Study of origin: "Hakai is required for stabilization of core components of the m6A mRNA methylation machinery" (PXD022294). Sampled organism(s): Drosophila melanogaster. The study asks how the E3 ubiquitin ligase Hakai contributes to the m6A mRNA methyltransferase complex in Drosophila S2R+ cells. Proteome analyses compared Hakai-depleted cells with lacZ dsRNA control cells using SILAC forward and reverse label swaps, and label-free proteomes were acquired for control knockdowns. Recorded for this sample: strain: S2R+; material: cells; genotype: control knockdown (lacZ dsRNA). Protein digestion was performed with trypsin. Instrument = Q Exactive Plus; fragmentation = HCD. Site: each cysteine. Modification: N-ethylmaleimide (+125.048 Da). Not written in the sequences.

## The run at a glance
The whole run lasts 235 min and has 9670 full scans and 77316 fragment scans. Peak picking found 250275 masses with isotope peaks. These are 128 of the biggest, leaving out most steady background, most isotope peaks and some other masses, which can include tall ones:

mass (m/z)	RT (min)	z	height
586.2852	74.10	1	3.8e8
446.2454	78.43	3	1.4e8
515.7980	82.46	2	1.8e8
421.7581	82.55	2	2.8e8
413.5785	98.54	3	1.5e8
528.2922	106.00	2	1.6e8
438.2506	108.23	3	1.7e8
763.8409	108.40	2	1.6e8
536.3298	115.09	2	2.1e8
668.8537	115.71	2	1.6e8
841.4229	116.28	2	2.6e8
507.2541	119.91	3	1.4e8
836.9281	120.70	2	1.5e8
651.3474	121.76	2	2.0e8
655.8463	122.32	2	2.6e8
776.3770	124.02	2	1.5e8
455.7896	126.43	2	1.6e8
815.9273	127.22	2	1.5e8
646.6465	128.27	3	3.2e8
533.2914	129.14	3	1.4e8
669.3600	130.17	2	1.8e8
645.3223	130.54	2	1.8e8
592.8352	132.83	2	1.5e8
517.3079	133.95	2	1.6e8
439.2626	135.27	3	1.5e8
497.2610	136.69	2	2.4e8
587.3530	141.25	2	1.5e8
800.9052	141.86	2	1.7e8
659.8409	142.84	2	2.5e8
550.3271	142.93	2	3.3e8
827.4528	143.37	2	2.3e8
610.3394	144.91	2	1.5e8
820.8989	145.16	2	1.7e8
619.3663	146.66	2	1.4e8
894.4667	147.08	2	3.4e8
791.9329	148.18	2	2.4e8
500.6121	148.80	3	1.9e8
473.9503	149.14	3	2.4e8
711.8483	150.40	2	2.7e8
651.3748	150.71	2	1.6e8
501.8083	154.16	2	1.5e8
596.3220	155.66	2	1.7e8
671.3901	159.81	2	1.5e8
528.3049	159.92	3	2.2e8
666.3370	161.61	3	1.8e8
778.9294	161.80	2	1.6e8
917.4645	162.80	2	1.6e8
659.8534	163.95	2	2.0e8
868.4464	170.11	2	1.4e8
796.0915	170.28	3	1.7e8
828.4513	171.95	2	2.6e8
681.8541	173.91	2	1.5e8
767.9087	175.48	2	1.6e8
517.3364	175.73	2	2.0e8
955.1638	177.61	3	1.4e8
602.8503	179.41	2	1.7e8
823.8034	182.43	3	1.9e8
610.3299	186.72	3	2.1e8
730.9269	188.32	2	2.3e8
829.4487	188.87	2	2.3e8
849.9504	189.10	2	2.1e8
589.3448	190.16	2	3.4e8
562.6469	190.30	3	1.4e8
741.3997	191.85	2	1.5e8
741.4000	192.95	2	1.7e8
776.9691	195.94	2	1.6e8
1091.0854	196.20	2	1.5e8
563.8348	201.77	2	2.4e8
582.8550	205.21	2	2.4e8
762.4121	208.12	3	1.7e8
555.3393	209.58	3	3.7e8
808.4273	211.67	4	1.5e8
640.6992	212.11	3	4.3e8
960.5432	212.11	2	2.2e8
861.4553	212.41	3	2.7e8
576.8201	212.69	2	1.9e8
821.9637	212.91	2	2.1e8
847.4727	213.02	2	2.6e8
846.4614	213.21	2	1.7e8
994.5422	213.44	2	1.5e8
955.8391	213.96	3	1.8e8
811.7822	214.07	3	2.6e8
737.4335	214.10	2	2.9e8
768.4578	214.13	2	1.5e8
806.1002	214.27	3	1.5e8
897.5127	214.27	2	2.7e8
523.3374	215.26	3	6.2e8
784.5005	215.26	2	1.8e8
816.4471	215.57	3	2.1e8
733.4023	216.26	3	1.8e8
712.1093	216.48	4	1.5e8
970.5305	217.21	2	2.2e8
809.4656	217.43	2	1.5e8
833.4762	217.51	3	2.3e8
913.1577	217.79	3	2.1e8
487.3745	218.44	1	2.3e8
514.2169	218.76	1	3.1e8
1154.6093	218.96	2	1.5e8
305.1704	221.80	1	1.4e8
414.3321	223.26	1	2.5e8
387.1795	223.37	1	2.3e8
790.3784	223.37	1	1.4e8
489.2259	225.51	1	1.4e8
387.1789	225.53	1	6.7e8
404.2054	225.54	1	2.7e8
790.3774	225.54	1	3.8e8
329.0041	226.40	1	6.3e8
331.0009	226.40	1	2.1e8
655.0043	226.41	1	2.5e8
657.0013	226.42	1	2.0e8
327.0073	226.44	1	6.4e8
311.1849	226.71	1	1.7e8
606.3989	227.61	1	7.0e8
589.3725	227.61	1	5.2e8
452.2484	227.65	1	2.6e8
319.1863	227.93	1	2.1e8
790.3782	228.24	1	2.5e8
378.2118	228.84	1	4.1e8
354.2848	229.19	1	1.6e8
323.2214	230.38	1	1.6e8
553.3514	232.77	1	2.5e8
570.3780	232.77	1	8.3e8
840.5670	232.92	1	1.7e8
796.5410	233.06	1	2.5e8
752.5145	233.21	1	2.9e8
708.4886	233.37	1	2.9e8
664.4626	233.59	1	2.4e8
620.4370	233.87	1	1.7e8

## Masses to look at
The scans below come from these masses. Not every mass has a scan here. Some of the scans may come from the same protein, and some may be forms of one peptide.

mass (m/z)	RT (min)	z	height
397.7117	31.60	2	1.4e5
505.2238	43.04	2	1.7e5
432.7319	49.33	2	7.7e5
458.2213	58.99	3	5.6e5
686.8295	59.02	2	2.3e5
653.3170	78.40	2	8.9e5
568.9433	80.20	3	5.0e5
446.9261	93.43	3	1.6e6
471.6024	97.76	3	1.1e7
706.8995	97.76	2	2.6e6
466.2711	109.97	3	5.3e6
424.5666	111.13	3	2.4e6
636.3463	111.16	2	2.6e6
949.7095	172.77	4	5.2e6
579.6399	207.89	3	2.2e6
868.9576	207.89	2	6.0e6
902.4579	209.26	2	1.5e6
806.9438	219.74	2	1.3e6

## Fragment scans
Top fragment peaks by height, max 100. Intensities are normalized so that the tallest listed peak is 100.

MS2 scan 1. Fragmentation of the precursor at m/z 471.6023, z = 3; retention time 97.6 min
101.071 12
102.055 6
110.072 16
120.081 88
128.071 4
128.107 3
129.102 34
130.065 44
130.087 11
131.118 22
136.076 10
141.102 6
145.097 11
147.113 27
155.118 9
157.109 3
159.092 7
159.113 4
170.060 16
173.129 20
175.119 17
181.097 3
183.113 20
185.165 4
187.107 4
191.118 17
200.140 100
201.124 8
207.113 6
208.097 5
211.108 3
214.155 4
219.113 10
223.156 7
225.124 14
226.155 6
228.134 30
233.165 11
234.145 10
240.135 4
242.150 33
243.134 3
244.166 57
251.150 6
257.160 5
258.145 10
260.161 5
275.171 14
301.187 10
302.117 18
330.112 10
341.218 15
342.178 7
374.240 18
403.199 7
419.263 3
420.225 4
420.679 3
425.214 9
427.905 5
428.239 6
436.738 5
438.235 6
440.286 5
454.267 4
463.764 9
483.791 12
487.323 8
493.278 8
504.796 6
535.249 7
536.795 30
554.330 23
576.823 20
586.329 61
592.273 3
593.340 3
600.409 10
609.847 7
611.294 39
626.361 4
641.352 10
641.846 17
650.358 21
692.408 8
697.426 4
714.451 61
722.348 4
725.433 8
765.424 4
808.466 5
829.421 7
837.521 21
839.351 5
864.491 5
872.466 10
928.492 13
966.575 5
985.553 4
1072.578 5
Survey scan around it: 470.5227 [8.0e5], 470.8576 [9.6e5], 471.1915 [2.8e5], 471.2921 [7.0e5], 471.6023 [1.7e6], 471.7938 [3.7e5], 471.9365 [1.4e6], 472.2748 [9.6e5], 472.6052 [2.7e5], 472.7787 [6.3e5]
Peak labels: y1 +K 147.113, y2 +P 244.166, y3^2+ +E 187.107, y5 +RP 626.361, y6 +V 725.433, y7 +M[Oxidation] 872.466, y7^2+ 436.738, y8 +I 985.553, y8^2+ 493.278, y9 +S 1072.578, y9^2+ 536.795, y10^2+ +V 586.329, y11^2+ +Q 650.358, b2 +IQ 242.150, b3 +V 341.218, y1-H2O 129.102, y1-NH3 130.087, y2-H2O 226.155, y7-CH4SO 808.466, y9-CH4SO^2+ 504.796, y10-CH4SO^2+ 554.330, y11-H2O^2+ 641.352, y11-NH3^2+ 641.846, b2-NH3 225.124, b8-NH3^2+ 463.764, a2 214.155, Imm-Q 101.071, Imm-E 102.055
Hits:
  IQVSIM[Oxidation]VRPEPK	0.99
Probably co-isolated: NINLIVQK (2+, m/z 471.29): b2 228.134, y2 275.171, b3 342.178, y3 374.240, y4 487.323, y5 600.409, y6 714.451

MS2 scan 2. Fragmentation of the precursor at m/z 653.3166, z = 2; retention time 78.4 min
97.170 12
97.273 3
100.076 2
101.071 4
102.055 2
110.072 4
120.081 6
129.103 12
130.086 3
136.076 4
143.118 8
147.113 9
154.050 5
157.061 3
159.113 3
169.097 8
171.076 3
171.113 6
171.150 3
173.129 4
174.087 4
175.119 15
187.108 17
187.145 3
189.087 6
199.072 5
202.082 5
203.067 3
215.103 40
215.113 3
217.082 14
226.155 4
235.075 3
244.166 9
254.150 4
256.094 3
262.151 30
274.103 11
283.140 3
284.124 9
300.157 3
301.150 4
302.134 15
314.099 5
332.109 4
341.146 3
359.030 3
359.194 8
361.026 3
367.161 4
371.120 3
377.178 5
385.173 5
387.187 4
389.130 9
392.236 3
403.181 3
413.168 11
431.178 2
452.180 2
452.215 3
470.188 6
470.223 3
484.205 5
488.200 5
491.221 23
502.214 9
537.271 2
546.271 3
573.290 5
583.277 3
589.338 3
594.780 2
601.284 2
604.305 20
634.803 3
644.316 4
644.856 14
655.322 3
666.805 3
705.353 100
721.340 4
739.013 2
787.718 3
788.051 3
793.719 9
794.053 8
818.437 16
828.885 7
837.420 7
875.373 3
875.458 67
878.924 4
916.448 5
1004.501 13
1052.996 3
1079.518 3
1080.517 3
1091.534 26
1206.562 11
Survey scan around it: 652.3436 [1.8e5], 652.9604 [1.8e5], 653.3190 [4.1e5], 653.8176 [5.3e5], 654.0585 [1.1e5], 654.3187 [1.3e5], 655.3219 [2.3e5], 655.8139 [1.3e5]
Peak labels: y1 +R 175.119, y2 +S 262.151, y3 +D 377.178, y4 +N 491.221, y5 +L 604.305, y6 +T 705.353, y7 +I 818.437, y8 +G 875.458, y9 +E 1004.501, y10 +S 1091.534, y10^2+ 546.271, y11 +D 1206.562, b2 +VD 215.103, b3 +S 302.134, b4 +E 431.178, b5 +G 488.200, b6 +I 601.284, y11-H2O^2+ 594.780, b3-H2O 284.124, b4-H2O 413.168, b5-H2O 470.188, b6-H2O 583.277, a2 187.108, a4 403.181, a6 573.290, precursor-H2O^2+ 644.316, internal-GI-CO 143.118, internal-GI 171.113, internal-SE-CO 189.087, internal-SE-H2O 199.072, internal-DS 203.067, internal-SE 217.082, internal-SEG-H2O 256.094, internal-SEG 274.103, internal-EGI 300.157, internal-DSE-H2O 314.099, internal-DSE 332.109, internal-SEGI 387.187, internal-DSEG 389.130, Imm-E 102.055
Hits:
  VDSEGITLNDSR	0.99

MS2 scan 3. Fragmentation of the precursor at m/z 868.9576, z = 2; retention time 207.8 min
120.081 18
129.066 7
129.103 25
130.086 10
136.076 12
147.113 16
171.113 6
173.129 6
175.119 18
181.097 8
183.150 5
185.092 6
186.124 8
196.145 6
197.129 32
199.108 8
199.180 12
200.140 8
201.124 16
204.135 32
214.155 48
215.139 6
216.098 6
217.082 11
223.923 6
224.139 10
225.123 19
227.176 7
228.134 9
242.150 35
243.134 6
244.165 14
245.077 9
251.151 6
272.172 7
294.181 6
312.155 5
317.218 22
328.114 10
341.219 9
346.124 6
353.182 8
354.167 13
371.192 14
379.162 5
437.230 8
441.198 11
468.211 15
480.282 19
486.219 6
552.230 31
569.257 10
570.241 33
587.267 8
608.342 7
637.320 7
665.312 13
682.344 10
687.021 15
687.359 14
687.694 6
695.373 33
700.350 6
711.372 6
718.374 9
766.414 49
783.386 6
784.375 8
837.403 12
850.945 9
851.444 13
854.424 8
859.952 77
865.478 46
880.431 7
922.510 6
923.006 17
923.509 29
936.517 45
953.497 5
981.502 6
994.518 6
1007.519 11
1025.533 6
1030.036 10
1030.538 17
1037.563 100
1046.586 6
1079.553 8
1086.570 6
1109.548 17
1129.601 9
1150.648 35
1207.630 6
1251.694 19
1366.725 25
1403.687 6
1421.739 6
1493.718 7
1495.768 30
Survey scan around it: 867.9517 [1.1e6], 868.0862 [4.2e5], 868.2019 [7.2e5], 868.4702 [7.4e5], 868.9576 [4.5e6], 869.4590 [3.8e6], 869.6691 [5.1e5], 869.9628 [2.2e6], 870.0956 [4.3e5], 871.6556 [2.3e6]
Peak labels: y1 +K 147.113, y2 +G 204.135, y3 +L 317.218, y4 +Y 480.282, y5 +Q 608.342, y6 +S 695.373, y7 +A 766.414, y8 +V 865.478, y9 +A 936.517, y10 +T 1037.563, y11 +L 1150.648, y12 +T 1251.694, y13 +D 1366.725, y14 +E 1495.768, b2 +QL 242.150, b3 +E 371.192, b4 +D 486.219, b5 +T 587.267, b6 +L 700.350, y1-H2O 129.103, y1-NH3 130.086, y2-H2O 186.124, b2-H2O 224.139, b2-NH3 225.123, b3-H2O 353.182, b3-NH3 354.167, b4-H2O 468.211, b5-H2O 569.257, b5-NH3 570.241, b6-H2O 682.344, b7-H2O 783.386, b7-NH3 784.375, b8-H2O 854.424, b9-H2O 953.497, a2 214.155, precursor-H2O^2+ 859.952, internal-AV 171.113, internal-TL-H2O 197.129, internal-TL 215.139, internal-SQ 216.098, internal-DT 217.082, internal-LE 243.134, internal-ED 245.077, internal-EDT-H2O 328.114, internal-EDT 346.124, internal-SQY 379.162, Imm-Y 136.076
Hits:
  QLEDTLTAVASQYLGK	0.99

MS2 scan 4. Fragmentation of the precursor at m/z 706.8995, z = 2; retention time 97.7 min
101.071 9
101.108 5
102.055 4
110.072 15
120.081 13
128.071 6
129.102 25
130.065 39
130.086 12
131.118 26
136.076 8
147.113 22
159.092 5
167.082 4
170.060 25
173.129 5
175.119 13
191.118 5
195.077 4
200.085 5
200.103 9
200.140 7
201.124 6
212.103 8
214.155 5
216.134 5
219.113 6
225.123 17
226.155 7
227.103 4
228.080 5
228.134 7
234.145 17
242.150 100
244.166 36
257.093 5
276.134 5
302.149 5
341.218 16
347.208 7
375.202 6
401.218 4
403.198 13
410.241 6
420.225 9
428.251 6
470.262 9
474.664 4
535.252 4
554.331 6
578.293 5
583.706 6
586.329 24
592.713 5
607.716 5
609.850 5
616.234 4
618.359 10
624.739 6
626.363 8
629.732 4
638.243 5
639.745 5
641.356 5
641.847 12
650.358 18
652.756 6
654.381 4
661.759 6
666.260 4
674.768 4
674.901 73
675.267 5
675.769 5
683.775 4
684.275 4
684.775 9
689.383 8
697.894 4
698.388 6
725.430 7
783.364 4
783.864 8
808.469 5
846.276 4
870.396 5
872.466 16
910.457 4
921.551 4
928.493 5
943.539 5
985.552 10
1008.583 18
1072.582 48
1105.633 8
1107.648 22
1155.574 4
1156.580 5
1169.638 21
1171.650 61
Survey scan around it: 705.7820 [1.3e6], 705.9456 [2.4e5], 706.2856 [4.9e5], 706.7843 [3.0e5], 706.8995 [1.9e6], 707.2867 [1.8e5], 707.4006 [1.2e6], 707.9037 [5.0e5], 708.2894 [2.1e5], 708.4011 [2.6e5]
Same neutral mass as scan 1, in a different charge state and at about the same time. The peaks in common include that scan's y2, y5, y6, y7, y8, y9, y10^2+ and y11^2+.
Peak labels: y1 +K 147.113, y2 +P 244.166, y4 +PE 470.262, y5 +R 626.363, y6 +V 725.430, y7 +M[Oxidation] 872.466, y8 +I 985.552, y9 +S 1072.582, y10 +V 1171.650, y10^2+ 586.329, y11^2+ +Q 650.358, b2 +IQ 242.150, b3 +V 341.218, b4 +S 428.251, b8 943.539, b10 +PE 1169.638, y1-H2O 129.102, y1-NH3 130.086, y2-H2O 226.155, y7-CH4SO 808.469, y8-CH4SO 921.551, y9-CH4SO 1008.583, y10-CH4SO 1107.648, y10-CH4SO^2+ 554.331, y11-CH4SO^2+ 618.359, y11-H2O^2+ 641.356, y11-NH3^2+ 641.847, b2-NH3 225.123, b4-H2O 410.241, b10-CH4SO 1105.633, a2 214.155, precursor-CH4SO^2+ 674.901, precursor-H2O^2+ 697.894, precursor-NH3^2+ 698.388, internal-SI-CO 173.129, internal-QV-CO 200.140, internal-SI 201.124, internal-PE 227.103, internal-QV 228.134, Imm-Q 101.071, Imm-K 101.108, Imm-E 102.055
Hits:
  IQVSIM[Oxidation]VRPEPK	0.99

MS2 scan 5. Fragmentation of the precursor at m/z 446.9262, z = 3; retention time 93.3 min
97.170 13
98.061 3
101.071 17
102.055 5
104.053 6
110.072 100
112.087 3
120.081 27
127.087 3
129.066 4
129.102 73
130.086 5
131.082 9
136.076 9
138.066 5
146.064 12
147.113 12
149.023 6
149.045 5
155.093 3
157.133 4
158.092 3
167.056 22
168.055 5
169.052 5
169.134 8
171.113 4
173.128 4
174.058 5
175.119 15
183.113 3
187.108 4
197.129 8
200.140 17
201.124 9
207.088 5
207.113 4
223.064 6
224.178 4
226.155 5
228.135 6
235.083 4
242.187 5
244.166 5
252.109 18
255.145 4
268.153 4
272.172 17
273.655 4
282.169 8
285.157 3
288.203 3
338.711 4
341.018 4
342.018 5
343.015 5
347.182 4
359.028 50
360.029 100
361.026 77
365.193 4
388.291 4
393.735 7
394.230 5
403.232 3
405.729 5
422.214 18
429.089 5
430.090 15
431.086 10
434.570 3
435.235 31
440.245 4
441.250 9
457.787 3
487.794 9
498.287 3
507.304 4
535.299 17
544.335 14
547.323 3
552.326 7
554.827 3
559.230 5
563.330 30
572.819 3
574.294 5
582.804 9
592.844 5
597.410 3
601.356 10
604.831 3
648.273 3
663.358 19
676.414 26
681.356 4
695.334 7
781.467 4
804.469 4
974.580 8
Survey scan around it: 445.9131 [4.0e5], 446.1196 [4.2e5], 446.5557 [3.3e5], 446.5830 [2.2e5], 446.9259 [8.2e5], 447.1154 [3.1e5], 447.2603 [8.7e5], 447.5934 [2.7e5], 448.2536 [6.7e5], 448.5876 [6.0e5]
Peak labels: y1 +R 175.119, y2 +P 272.172, y3 +Y 435.235, y4 +K 563.330, y4^2+ 282.169, y5 +L 676.414, y5^2+ 338.711, y6 +Q 804.469, y8 +GL 974.580, y8^2+ 487.794, y9^2+ +I 544.335, y10^2+ +N 601.356, b2 +HN 252.109, b3 +I 365.193, b4 +G 422.214, b5 +L 535.299, b5^2+ 268.153, b6 +Q 663.358, y1-NH3 158.092, y2-NH3 255.145, y4-NH3^2+ 273.655, y6-NH3^2+ 394.230, y10-NH3^2+ 592.844, b2-NH3 235.083, b3-H2O 347.182, a5 507.304, precursor-NH3^3+ 441.250, internal-NIG 285.157, Imm-Q 101.071, Imm-H 110.072, Imm-R-NH3 112.087, Imm-Y 136.076
Hits:
  HNIGLQLKYPR	0.99

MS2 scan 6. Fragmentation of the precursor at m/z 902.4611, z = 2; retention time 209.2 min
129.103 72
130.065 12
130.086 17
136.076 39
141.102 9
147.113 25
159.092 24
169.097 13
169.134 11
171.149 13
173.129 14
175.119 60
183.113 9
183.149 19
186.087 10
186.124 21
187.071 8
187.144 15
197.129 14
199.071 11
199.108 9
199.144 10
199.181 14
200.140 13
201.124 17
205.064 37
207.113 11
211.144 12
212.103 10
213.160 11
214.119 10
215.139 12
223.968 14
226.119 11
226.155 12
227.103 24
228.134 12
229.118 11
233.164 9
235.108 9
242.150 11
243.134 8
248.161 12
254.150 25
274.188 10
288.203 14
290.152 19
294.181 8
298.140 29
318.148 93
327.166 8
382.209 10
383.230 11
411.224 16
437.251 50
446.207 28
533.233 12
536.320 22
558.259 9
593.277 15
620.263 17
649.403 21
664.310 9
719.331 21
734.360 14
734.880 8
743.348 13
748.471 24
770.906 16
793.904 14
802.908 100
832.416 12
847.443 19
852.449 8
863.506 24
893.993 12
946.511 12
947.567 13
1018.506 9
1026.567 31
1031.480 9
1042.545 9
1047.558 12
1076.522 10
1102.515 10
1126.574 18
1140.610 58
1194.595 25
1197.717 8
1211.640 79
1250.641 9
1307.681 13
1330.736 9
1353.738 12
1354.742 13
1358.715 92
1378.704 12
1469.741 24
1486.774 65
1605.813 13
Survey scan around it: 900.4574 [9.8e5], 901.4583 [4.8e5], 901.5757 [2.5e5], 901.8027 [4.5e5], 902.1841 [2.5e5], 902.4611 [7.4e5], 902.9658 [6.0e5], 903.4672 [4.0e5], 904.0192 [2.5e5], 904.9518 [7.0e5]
Peak labels: y1 +R 175.119, y2 +V 274.188, y3 +Y 437.251, y4 +V 536.320, y5 +L 649.403, y6 +V 748.471, y7 +D 863.506, y8 +Y 1026.567, y9 +N 1140.610, y10 +A 1211.640, y11 +F 1358.715, y12 +Q 1486.774, b2 +M[Oxidation]G 205.064, b3 +I 318.148, b4 +Q 446.207, b5 +F 593.277, b6 +A 664.310, y12-NH3 1469.741, y12-H2O^2+ 734.880, b3-CH4SO 254.150, b4-CH4SO 382.209, a3 290.152, internal-AN 186.087, internal-VL 213.160, internal-IQ 242.150, Imm-Y 136.076
Hits:
  M[Oxidation]GIQFANYDVLVYVR	0.99

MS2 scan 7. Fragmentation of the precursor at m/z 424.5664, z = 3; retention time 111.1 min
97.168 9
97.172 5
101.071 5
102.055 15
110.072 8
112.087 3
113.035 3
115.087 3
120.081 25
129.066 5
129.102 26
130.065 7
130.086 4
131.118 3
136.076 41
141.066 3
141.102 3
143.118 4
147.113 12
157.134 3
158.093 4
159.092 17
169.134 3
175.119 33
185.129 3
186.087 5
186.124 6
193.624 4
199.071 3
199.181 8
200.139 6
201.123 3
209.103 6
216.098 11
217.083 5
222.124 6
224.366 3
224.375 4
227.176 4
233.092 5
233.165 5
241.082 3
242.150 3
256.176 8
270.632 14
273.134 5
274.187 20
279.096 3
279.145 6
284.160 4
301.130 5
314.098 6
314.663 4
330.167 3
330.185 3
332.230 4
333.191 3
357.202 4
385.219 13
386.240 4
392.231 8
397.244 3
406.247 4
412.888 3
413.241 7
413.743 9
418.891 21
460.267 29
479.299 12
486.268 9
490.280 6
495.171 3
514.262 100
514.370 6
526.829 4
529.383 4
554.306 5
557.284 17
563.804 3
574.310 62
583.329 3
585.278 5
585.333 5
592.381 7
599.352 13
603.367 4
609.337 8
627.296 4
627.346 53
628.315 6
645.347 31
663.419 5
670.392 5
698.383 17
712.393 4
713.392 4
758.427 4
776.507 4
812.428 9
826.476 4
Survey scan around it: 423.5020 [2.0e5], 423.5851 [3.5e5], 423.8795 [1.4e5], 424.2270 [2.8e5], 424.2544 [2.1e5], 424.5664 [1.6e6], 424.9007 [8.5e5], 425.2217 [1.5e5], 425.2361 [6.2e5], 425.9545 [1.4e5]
Peak labels: y1 +R 175.119, y2 +V 274.187, y3 +W 460.267, y4 +N 574.310, y5 +A 645.347, y6 +L 758.427, b2 +RV 256.176, b3 +E 385.219, b4 +E 514.262, b5 +L 627.346, b6 +A 698.383, b7 +N 812.428, y1-NH3 158.093, y3-NH3^2+ 222.124, y4-NH3 557.284, y4-NH3^2+ 279.145, y5-NH3 628.315, y5-NH3^2+ 314.663, b2-NH3^2+ 120.081, b5-H2O 609.337, a4 486.268, a5 599.352, a6 670.392, precursor-NH3^3+ 418.891, internal-LA-CO 157.134, internal-LA 185.129, internal-AN 186.087, internal-NW-CO 273.134, internal-NW 301.130, Imm-E 102.055, Imm-R-NH3 112.087, Imm-W 159.092
Hits:
  RVEELANWVR	0.99

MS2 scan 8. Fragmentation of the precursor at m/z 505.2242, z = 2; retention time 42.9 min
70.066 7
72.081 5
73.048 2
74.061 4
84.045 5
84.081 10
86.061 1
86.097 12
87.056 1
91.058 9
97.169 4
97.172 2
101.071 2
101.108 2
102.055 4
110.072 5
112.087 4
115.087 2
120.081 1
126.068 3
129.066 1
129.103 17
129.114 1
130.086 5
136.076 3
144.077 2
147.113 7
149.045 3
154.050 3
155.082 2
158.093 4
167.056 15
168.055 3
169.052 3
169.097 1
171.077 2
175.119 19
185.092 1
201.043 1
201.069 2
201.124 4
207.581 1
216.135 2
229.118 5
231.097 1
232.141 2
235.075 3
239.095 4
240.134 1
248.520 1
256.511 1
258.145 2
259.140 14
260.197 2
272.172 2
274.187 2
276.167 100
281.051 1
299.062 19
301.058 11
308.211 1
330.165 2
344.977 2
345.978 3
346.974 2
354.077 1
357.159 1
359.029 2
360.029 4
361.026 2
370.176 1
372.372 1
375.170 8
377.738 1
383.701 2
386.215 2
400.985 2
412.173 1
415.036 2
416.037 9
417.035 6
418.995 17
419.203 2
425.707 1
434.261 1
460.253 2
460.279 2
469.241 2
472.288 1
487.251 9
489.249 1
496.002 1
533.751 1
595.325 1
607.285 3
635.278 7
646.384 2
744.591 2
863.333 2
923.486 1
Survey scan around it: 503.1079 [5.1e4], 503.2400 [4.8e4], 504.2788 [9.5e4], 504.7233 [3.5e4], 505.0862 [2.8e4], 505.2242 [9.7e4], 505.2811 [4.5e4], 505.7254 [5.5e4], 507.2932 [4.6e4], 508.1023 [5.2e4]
Peak labels: none made
Hits: unidentified

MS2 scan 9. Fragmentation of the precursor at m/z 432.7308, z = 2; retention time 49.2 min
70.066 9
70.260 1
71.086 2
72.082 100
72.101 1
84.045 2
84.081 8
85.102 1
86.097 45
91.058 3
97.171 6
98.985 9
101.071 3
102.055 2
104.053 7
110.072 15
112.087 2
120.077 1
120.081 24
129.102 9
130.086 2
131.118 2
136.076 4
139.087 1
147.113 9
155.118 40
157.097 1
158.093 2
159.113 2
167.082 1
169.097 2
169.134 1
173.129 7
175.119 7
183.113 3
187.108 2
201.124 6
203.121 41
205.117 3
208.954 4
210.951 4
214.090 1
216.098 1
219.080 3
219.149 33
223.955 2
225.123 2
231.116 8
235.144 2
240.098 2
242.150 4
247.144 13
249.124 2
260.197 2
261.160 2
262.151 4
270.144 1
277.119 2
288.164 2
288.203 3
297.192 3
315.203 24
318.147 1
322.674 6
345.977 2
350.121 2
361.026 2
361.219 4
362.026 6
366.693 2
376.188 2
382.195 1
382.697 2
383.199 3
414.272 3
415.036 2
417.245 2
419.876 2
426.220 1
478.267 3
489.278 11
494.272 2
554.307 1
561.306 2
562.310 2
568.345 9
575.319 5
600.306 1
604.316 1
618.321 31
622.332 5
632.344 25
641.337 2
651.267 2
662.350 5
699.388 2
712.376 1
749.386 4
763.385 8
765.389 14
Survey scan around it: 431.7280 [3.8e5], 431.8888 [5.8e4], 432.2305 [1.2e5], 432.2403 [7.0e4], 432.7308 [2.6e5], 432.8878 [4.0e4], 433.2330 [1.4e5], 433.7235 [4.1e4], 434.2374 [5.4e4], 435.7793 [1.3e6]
Peak labels: y1 +R 175.119, y2 +S 262.151, y3 +V 361.219, y4 +Q 489.278, y5 +E 618.321, y6 +F 765.389, y6^2+ 383.199, b2 +VF 247.144, b3 +E 376.188, y1-NH3 158.093, y5-H2O 600.306, a2 219.149, Imm-V 72.082, Imm-E-H2O 84.045, Imm-Q 101.071, Imm-E 102.055, Imm-R-NH3 112.087, Imm-F 120.081
Hits:
  VFEQVSR	0.99

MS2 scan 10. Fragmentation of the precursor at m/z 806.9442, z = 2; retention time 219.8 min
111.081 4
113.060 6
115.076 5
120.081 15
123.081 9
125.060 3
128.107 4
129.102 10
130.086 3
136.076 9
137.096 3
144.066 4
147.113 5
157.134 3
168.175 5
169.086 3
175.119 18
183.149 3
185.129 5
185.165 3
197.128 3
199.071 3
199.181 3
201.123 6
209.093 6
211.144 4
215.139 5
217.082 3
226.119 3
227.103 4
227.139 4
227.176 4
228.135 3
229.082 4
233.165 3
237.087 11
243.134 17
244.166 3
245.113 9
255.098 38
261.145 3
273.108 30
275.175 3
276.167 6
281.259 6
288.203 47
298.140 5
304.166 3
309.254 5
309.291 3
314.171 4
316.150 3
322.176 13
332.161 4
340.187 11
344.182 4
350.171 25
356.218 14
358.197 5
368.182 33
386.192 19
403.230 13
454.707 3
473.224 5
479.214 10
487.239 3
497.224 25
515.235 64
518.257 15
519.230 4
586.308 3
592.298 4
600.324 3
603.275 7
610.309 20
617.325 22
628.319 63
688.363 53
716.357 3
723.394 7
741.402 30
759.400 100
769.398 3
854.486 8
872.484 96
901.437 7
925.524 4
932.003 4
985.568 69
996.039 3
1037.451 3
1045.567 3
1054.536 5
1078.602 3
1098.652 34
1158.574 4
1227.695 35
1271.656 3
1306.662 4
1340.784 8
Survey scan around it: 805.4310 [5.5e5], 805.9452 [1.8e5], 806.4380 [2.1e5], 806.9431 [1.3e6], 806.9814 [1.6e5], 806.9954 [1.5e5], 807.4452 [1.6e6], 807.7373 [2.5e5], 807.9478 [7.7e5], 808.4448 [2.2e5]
Peak labels: y1 +R 175.119, y2 +L 288.203, y3 +D 403.230, y4 +D 518.257, y5 +V 617.325, y6 +A 688.363, y7 +A 759.400, y8 +I 872.484, y9 +L 985.568, y10 +L 1098.652, y11 +E 1227.695, y12 +I 1340.784, b2 +[Acetyl]-ET 273.108, b3 +I 386.192, b4 +E 515.235, b5 +L 628.319, b6 +L 741.402, b7 +I 854.486, b8 +A 925.524, b2-H2O 255.098, b3-H2O 368.182, b4-H2O 497.224, b5-H2O 610.309, b6-H2O 723.394, a1 144.066, a2 245.113, a3 358.197, a4 487.239, a5 600.324, internal-IA-CO 157.134, internal-IA 185.129, internal-TI-H2O 197.128, internal-LL-CO 199.181, internal-TI 215.139, internal-LL 227.176, internal-IE 243.134, internal-TIE 344.182, internal-IEL 356.218
Hits:
  [Acetyl]-ETIELLIAAVDDLR	0.85

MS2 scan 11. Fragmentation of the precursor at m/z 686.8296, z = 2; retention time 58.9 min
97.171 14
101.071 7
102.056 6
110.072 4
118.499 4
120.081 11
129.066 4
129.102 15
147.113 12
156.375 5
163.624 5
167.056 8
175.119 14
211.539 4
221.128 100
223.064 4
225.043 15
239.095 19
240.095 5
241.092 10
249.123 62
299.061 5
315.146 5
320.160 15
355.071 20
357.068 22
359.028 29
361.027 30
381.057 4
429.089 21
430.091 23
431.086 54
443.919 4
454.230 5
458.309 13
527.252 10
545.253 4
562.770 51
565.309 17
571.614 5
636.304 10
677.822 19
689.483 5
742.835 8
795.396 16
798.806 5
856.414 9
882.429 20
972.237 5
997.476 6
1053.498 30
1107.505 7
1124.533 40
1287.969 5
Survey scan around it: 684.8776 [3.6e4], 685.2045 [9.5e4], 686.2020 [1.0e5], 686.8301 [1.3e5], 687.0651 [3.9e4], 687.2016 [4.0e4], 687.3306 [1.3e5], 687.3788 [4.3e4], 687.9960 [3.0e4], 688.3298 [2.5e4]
Peak labels: y1 +K 147.113, y4 +FRD 565.309, y6 +TE 795.396, y7 +S 882.429, y9 +GN 1053.498, y9^2+ 527.252, y10 +A 1124.533, y10^2+ 562.770, y11^2+ +F 636.304, b2 +TF 249.123, b3 +A 320.160, y1-H2O 129.102, y10-NH3 1107.505, a2 221.128, precursor-H2O^2+ 677.822, internal-AG-CO 101.071, internal-AG 129.066, Imm-E 102.056, Imm-F 120.081
Hits:
  TFAGNSTEFRDK	0.99

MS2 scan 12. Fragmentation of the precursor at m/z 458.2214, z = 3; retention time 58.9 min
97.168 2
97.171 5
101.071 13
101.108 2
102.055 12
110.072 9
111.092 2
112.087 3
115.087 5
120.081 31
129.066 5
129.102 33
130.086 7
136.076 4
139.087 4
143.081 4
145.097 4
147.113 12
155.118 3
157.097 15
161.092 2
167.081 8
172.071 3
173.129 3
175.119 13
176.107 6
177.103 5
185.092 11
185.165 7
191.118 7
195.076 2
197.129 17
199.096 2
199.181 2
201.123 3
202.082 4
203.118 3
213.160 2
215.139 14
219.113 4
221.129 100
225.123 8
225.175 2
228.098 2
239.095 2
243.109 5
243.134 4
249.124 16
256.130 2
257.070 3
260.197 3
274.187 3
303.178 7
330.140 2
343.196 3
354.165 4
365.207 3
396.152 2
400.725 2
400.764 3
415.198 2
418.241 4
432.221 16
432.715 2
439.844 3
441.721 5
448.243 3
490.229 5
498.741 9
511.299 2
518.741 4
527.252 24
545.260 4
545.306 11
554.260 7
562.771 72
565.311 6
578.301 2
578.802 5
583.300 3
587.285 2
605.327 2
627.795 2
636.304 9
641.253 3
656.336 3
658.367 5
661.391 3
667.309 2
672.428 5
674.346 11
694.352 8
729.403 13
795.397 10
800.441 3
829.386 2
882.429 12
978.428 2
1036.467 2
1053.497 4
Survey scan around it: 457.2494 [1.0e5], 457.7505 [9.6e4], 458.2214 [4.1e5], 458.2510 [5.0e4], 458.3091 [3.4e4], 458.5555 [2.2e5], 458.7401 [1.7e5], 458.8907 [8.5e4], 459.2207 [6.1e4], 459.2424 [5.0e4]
Same neutral mass as scan 11, in a different charge state and at about the same time. The peaks in common include that scan's y1, y4, y6, y7, y9, y9^2+, y10^2+ and y11^2+.
Peak labels: y1 +K 147.113, y3 +RD 418.241, y4 +F 565.311, y5 +E 694.352, y6 +T 795.397, y7 +S 882.429, y7^2+ 441.721, y8^2+ +N 498.741, y9 +G 1053.497, y9^2+ 527.252, y10^2+ +A 562.771, y11^2+ +F 636.304, b2 +TF 249.124, y1-H2O 129.102, y1-NH3 130.086, y7-H2O^2+ 432.715, y8-NH3^2+ 490.229, y9-NH3 1036.467, y9-NH3^2+ 518.741, y10-NH3^2+ 554.260, y11-NH3^2+ 627.795, a2 221.129, internal-AG-CO 101.071, internal-AG 129.066, internal-GN 172.071, internal-FA-CO 191.118, internal-NS 202.082, internal-FA 219.113, internal-AGN 243.109, internal-AGNS 330.140, Imm-K 101.108, Imm-E 102.055, Imm-R-NH3 112.087, Imm-F 120.081
Hits:
  TFAGNSTEFRDK	0.99

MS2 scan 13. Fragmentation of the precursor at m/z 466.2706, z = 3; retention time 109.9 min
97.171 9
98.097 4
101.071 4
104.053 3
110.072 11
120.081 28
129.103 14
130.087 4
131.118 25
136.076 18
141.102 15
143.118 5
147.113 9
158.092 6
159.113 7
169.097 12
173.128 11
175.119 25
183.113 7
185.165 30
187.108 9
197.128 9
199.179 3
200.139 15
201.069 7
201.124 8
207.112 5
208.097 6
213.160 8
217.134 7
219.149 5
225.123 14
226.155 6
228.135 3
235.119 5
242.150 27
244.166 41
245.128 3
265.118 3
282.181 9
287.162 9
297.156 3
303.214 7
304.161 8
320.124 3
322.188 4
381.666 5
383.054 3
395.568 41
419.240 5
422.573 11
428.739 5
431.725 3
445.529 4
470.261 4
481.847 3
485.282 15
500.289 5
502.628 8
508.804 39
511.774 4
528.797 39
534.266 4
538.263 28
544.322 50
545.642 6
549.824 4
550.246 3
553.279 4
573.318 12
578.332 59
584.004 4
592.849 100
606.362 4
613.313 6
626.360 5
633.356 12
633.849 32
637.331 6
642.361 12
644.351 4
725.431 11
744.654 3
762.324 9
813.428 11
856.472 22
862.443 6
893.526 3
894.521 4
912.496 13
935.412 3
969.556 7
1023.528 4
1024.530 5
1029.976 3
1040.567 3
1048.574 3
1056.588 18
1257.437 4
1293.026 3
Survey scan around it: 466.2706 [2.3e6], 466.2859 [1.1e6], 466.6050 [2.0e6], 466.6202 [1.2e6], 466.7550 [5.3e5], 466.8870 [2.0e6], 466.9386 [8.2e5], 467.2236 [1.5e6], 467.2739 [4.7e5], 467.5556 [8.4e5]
Against scan 4, the neutral mass is about 15.99 Da lighter. Recurring here: scan 4's b2, y1, y2, y4, y5 and y6. Moved by the same mass, divided by the ion's charge: that scan's y7 to 856.472, y8 to 969.556, y9 to 1056.588, y10^2+ to 578.332, y11^2+ to 642.361.
Peak labels: y1 +K 147.113, y2 +P 244.166, y3^2+ +E 187.108, y4 +P 470.261, y5 +R 626.360, y6 +V 725.431, y7 +M 856.472, y7^2+ 428.739, y8 +I 969.556, y8^2+ 485.282, y9 +S 1056.588, y9^2+ 528.797, y10^2+ +V 578.332, y11^2+ +Q 642.361, b2 +IQ 242.150, y1-H2O 129.103, y1-NH3 130.087, y2-H2O 226.155, y11-H2O^2+ 633.356, y11-NH3^2+ 633.849, b2-NH3 225.123, Imm-Q 101.071, Imm-M 104.053
Hits:
  IQVSIMVRPEPK	0.99
Probably co-isolated: DPHLACVAYER (3+, m/z 466.89): y1 175.119, y2 304.161, b5 534.266, y4 538.263, y5 637.331, b6 762.324

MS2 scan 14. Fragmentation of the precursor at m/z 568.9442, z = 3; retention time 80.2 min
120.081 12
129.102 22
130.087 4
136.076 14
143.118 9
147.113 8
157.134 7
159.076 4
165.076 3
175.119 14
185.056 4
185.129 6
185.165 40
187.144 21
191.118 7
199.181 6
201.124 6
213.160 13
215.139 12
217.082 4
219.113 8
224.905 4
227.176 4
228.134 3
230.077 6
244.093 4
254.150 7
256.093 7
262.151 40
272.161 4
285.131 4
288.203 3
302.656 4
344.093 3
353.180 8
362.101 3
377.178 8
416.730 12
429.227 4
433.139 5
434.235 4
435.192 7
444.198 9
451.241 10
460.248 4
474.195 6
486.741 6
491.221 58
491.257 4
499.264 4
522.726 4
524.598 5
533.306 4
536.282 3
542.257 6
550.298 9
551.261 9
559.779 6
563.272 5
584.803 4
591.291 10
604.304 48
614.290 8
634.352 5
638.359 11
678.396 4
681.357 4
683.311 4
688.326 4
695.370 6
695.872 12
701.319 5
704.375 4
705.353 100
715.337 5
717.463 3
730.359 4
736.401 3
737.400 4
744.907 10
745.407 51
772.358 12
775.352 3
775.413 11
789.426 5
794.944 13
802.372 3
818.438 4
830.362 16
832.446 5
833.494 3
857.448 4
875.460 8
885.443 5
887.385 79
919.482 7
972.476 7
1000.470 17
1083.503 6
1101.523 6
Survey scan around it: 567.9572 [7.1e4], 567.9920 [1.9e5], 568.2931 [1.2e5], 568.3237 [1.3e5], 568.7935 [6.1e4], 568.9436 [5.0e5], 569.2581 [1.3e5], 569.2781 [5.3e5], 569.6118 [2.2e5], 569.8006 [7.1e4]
Against scan 2, the neutral mass is about 399.19 Da heavier. Recurring here: scan 2's y1, y2, y3, y4, y5, y6, y7 and y8. Shifted by that mass: that scan's b2 to 614.290 (b5 here), b3 to 701.319 (b6 here), b4 to 830.362 (b7 here), b5 to 887.385 (b8 here), b6 to 1000.470 (b9 here).
Peak labels: y1 +R 175.119, y2 +S 262.151, y3 +D 377.178, y4 +N 491.221, y5 +L 604.304, y5^2+ 302.656, y6 +T 705.353, y6^2+ 353.180, y7 +I 818.438, y8 +G 875.460, b2 +DQ 244.093, b4 +RV 499.264, b5 +D 614.290, b6 +S 701.319, b7 +E 830.362, b8 +G 887.385, b8^2+ 444.198, b9 +I 1000.470, b10 +T 1101.523, b10^2+ 551.261, y4-NH3 474.195, y6-NH3 688.326, y8-H2O 857.448, y8-H2O^2+ 429.227, b6-H2O 683.311, b8-H2O^2+ 435.192, b10-H2O 1083.503, b10-H2O^2+ 542.257, a7 802.372, a9 972.476, precursor-NH3^3+ 563.272, internal-IT-CO 187.144, internal-IT 215.139, internal-SE 217.082, internal-LN 228.134, internal-ND 230.077, internal-GIT-H2O 254.150, internal-GIT 272.161
Hits:
  DQRVDSEGITLNDSR	0.99

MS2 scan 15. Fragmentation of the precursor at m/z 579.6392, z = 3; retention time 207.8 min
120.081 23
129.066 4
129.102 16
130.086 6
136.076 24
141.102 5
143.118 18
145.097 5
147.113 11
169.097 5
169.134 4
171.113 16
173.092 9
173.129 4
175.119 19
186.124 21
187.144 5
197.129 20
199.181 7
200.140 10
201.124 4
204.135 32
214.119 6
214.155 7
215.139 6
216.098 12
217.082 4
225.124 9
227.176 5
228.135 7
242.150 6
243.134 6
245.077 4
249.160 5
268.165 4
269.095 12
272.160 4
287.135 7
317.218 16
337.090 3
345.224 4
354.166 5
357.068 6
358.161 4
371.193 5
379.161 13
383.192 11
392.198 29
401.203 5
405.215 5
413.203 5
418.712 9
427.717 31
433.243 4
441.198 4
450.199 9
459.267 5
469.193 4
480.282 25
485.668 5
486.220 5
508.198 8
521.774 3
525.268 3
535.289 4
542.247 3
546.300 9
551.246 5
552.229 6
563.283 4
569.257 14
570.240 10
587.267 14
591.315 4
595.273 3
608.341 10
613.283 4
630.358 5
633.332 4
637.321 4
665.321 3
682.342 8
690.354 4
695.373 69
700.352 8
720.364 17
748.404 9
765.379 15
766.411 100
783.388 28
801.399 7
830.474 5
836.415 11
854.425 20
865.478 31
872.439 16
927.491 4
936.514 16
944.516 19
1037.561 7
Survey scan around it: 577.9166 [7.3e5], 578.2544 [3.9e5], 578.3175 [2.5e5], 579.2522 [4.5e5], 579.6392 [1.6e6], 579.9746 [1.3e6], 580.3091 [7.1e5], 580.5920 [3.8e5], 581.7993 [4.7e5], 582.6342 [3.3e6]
The same neutral mass as scan 3, in a different charge state and at about the same time. The peaks in common include that scan's y3, y4, y5, y6, y7, y8, y9 and y10.
Peak labels: y1 +K 147.113, y2 +G 204.135, y3 +L 317.218, y4 +Y 480.282, y5 +Q 608.341, y6 +S 695.373, y7 +A 766.411, y8 +V 865.478, y8^2+ 433.243, y9 +A 936.514, y10 +T 1037.561, b2 +QL 242.150, b3 +E 371.193, b4 +D 486.220, b5 +T 587.267, b6 +L 700.352, b7 +T 801.399, b8 +A 872.439, y1-H2O 129.102, y1-NH3 130.086, y2-H2O 186.124, y5-NH3 591.315, y7-H2O 748.404, b2-NH3 225.124, b3-NH3 354.166, b4-NH3 469.193, b5-H2O 569.257, b5-NH3 570.240, b6-H2O 682.342, b7-H2O 783.388, b8-H2O 854.425, a2 214.155, internal-AV-CO 143.118, internal-TA-CO 145.097, internal-AV 171.113, internal-TA 173.092, internal-TL-CO 187.144, internal-TL-H2O 197.129, internal-TL 215.139, internal-SQ 216.098, internal-DT 217.082, internal-LE 243.134, internal-ED 245.077, internal-TAV 272.160, internal-ASQ 287.135, internal-LED 358.161, internal-SQY 379.161, internal-QYL 405.215, internal-ASQY 450.199, Imm-Y 136.076
Hits:
  QLEDTLTAVASQYLGK	0.99

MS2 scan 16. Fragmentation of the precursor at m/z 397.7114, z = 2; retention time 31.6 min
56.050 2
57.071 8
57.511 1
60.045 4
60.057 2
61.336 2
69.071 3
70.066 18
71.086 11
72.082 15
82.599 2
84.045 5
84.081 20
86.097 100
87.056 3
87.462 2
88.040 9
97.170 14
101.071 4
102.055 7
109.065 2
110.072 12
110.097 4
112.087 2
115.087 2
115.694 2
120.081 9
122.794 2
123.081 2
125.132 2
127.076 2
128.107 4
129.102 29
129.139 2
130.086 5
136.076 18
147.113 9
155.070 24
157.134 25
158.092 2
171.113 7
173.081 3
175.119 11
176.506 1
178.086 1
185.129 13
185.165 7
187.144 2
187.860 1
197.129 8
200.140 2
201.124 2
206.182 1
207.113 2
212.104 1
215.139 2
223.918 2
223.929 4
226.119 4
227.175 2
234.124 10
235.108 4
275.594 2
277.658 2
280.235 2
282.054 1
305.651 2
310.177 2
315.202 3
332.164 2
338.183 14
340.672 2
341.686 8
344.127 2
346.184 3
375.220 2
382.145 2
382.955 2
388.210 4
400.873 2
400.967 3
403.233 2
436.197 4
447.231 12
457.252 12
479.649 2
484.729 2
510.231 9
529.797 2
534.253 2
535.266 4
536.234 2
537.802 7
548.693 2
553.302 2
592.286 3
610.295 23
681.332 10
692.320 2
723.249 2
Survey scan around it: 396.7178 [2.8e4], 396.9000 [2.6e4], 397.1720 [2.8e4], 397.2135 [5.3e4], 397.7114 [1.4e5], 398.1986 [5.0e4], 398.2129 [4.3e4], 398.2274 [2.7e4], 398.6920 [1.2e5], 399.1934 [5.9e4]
Peak labels: y1 +R 175.119, y3 +NG 346.184, y4 +T 447.231, y5 +Y 610.295, y5^2+ 305.651, y6 +A 681.332, b2 +LA 185.129, y1-NH3 158.092, y5-H2O 592.286, y6-H2O^2+ 332.164, a2 157.134, Imm-L/I 86.097, Imm-N 87.056, Imm-R-NH3 112.087, Imm-Y 136.076
Hits:
  LAYTNGR	0.95

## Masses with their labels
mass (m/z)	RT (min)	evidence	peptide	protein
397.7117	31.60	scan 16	LAYTNGR	pcm
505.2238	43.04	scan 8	not assigned	-
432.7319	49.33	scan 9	VFEQVSR	pcm
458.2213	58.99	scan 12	TFAGNSTEFRDK	pcm
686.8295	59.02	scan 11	TFAGNSTEFRDK	pcm
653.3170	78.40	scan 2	VDSEGITLNDSR	pcm
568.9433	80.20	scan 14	DQRVDSEGITLNDSR	pcm
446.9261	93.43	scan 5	HNIGLQLKYPR	pcm
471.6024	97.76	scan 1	IQVSIM[Oxidation]VRPEPK	pcm
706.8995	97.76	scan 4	IQVSIM[Oxidation]VRPEPK	pcm
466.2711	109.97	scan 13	IQVSIMVRPEPK	pcm
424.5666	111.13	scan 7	RVEELANWVR	pcm
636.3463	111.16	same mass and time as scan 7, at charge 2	RVEELANWVR	pcm
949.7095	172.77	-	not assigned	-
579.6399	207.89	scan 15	QLEDTLTAVASQYLGK	pcm
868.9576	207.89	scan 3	QLEDTLTAVASQYLGK	pcm
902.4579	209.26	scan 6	M[Oxidation]GIQFANYDVLVYVR	pcm
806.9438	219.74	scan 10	[Acetyl]-ETIELLIAAVDDLR	pcm

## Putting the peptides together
- Scans 1, 2, 3, 4, 5, 6, 7, 9, 10, 11, 12, 13, 14, 15 and 16: 11 peptides of 5'-3' exoribonuclease 1 (pcm, E1JJR3). These scans cover residues 658-664, 676-691, 712-726, 743-769, 836-854, 910-920, 984-993 and 1013-1026 of its 1613 residues.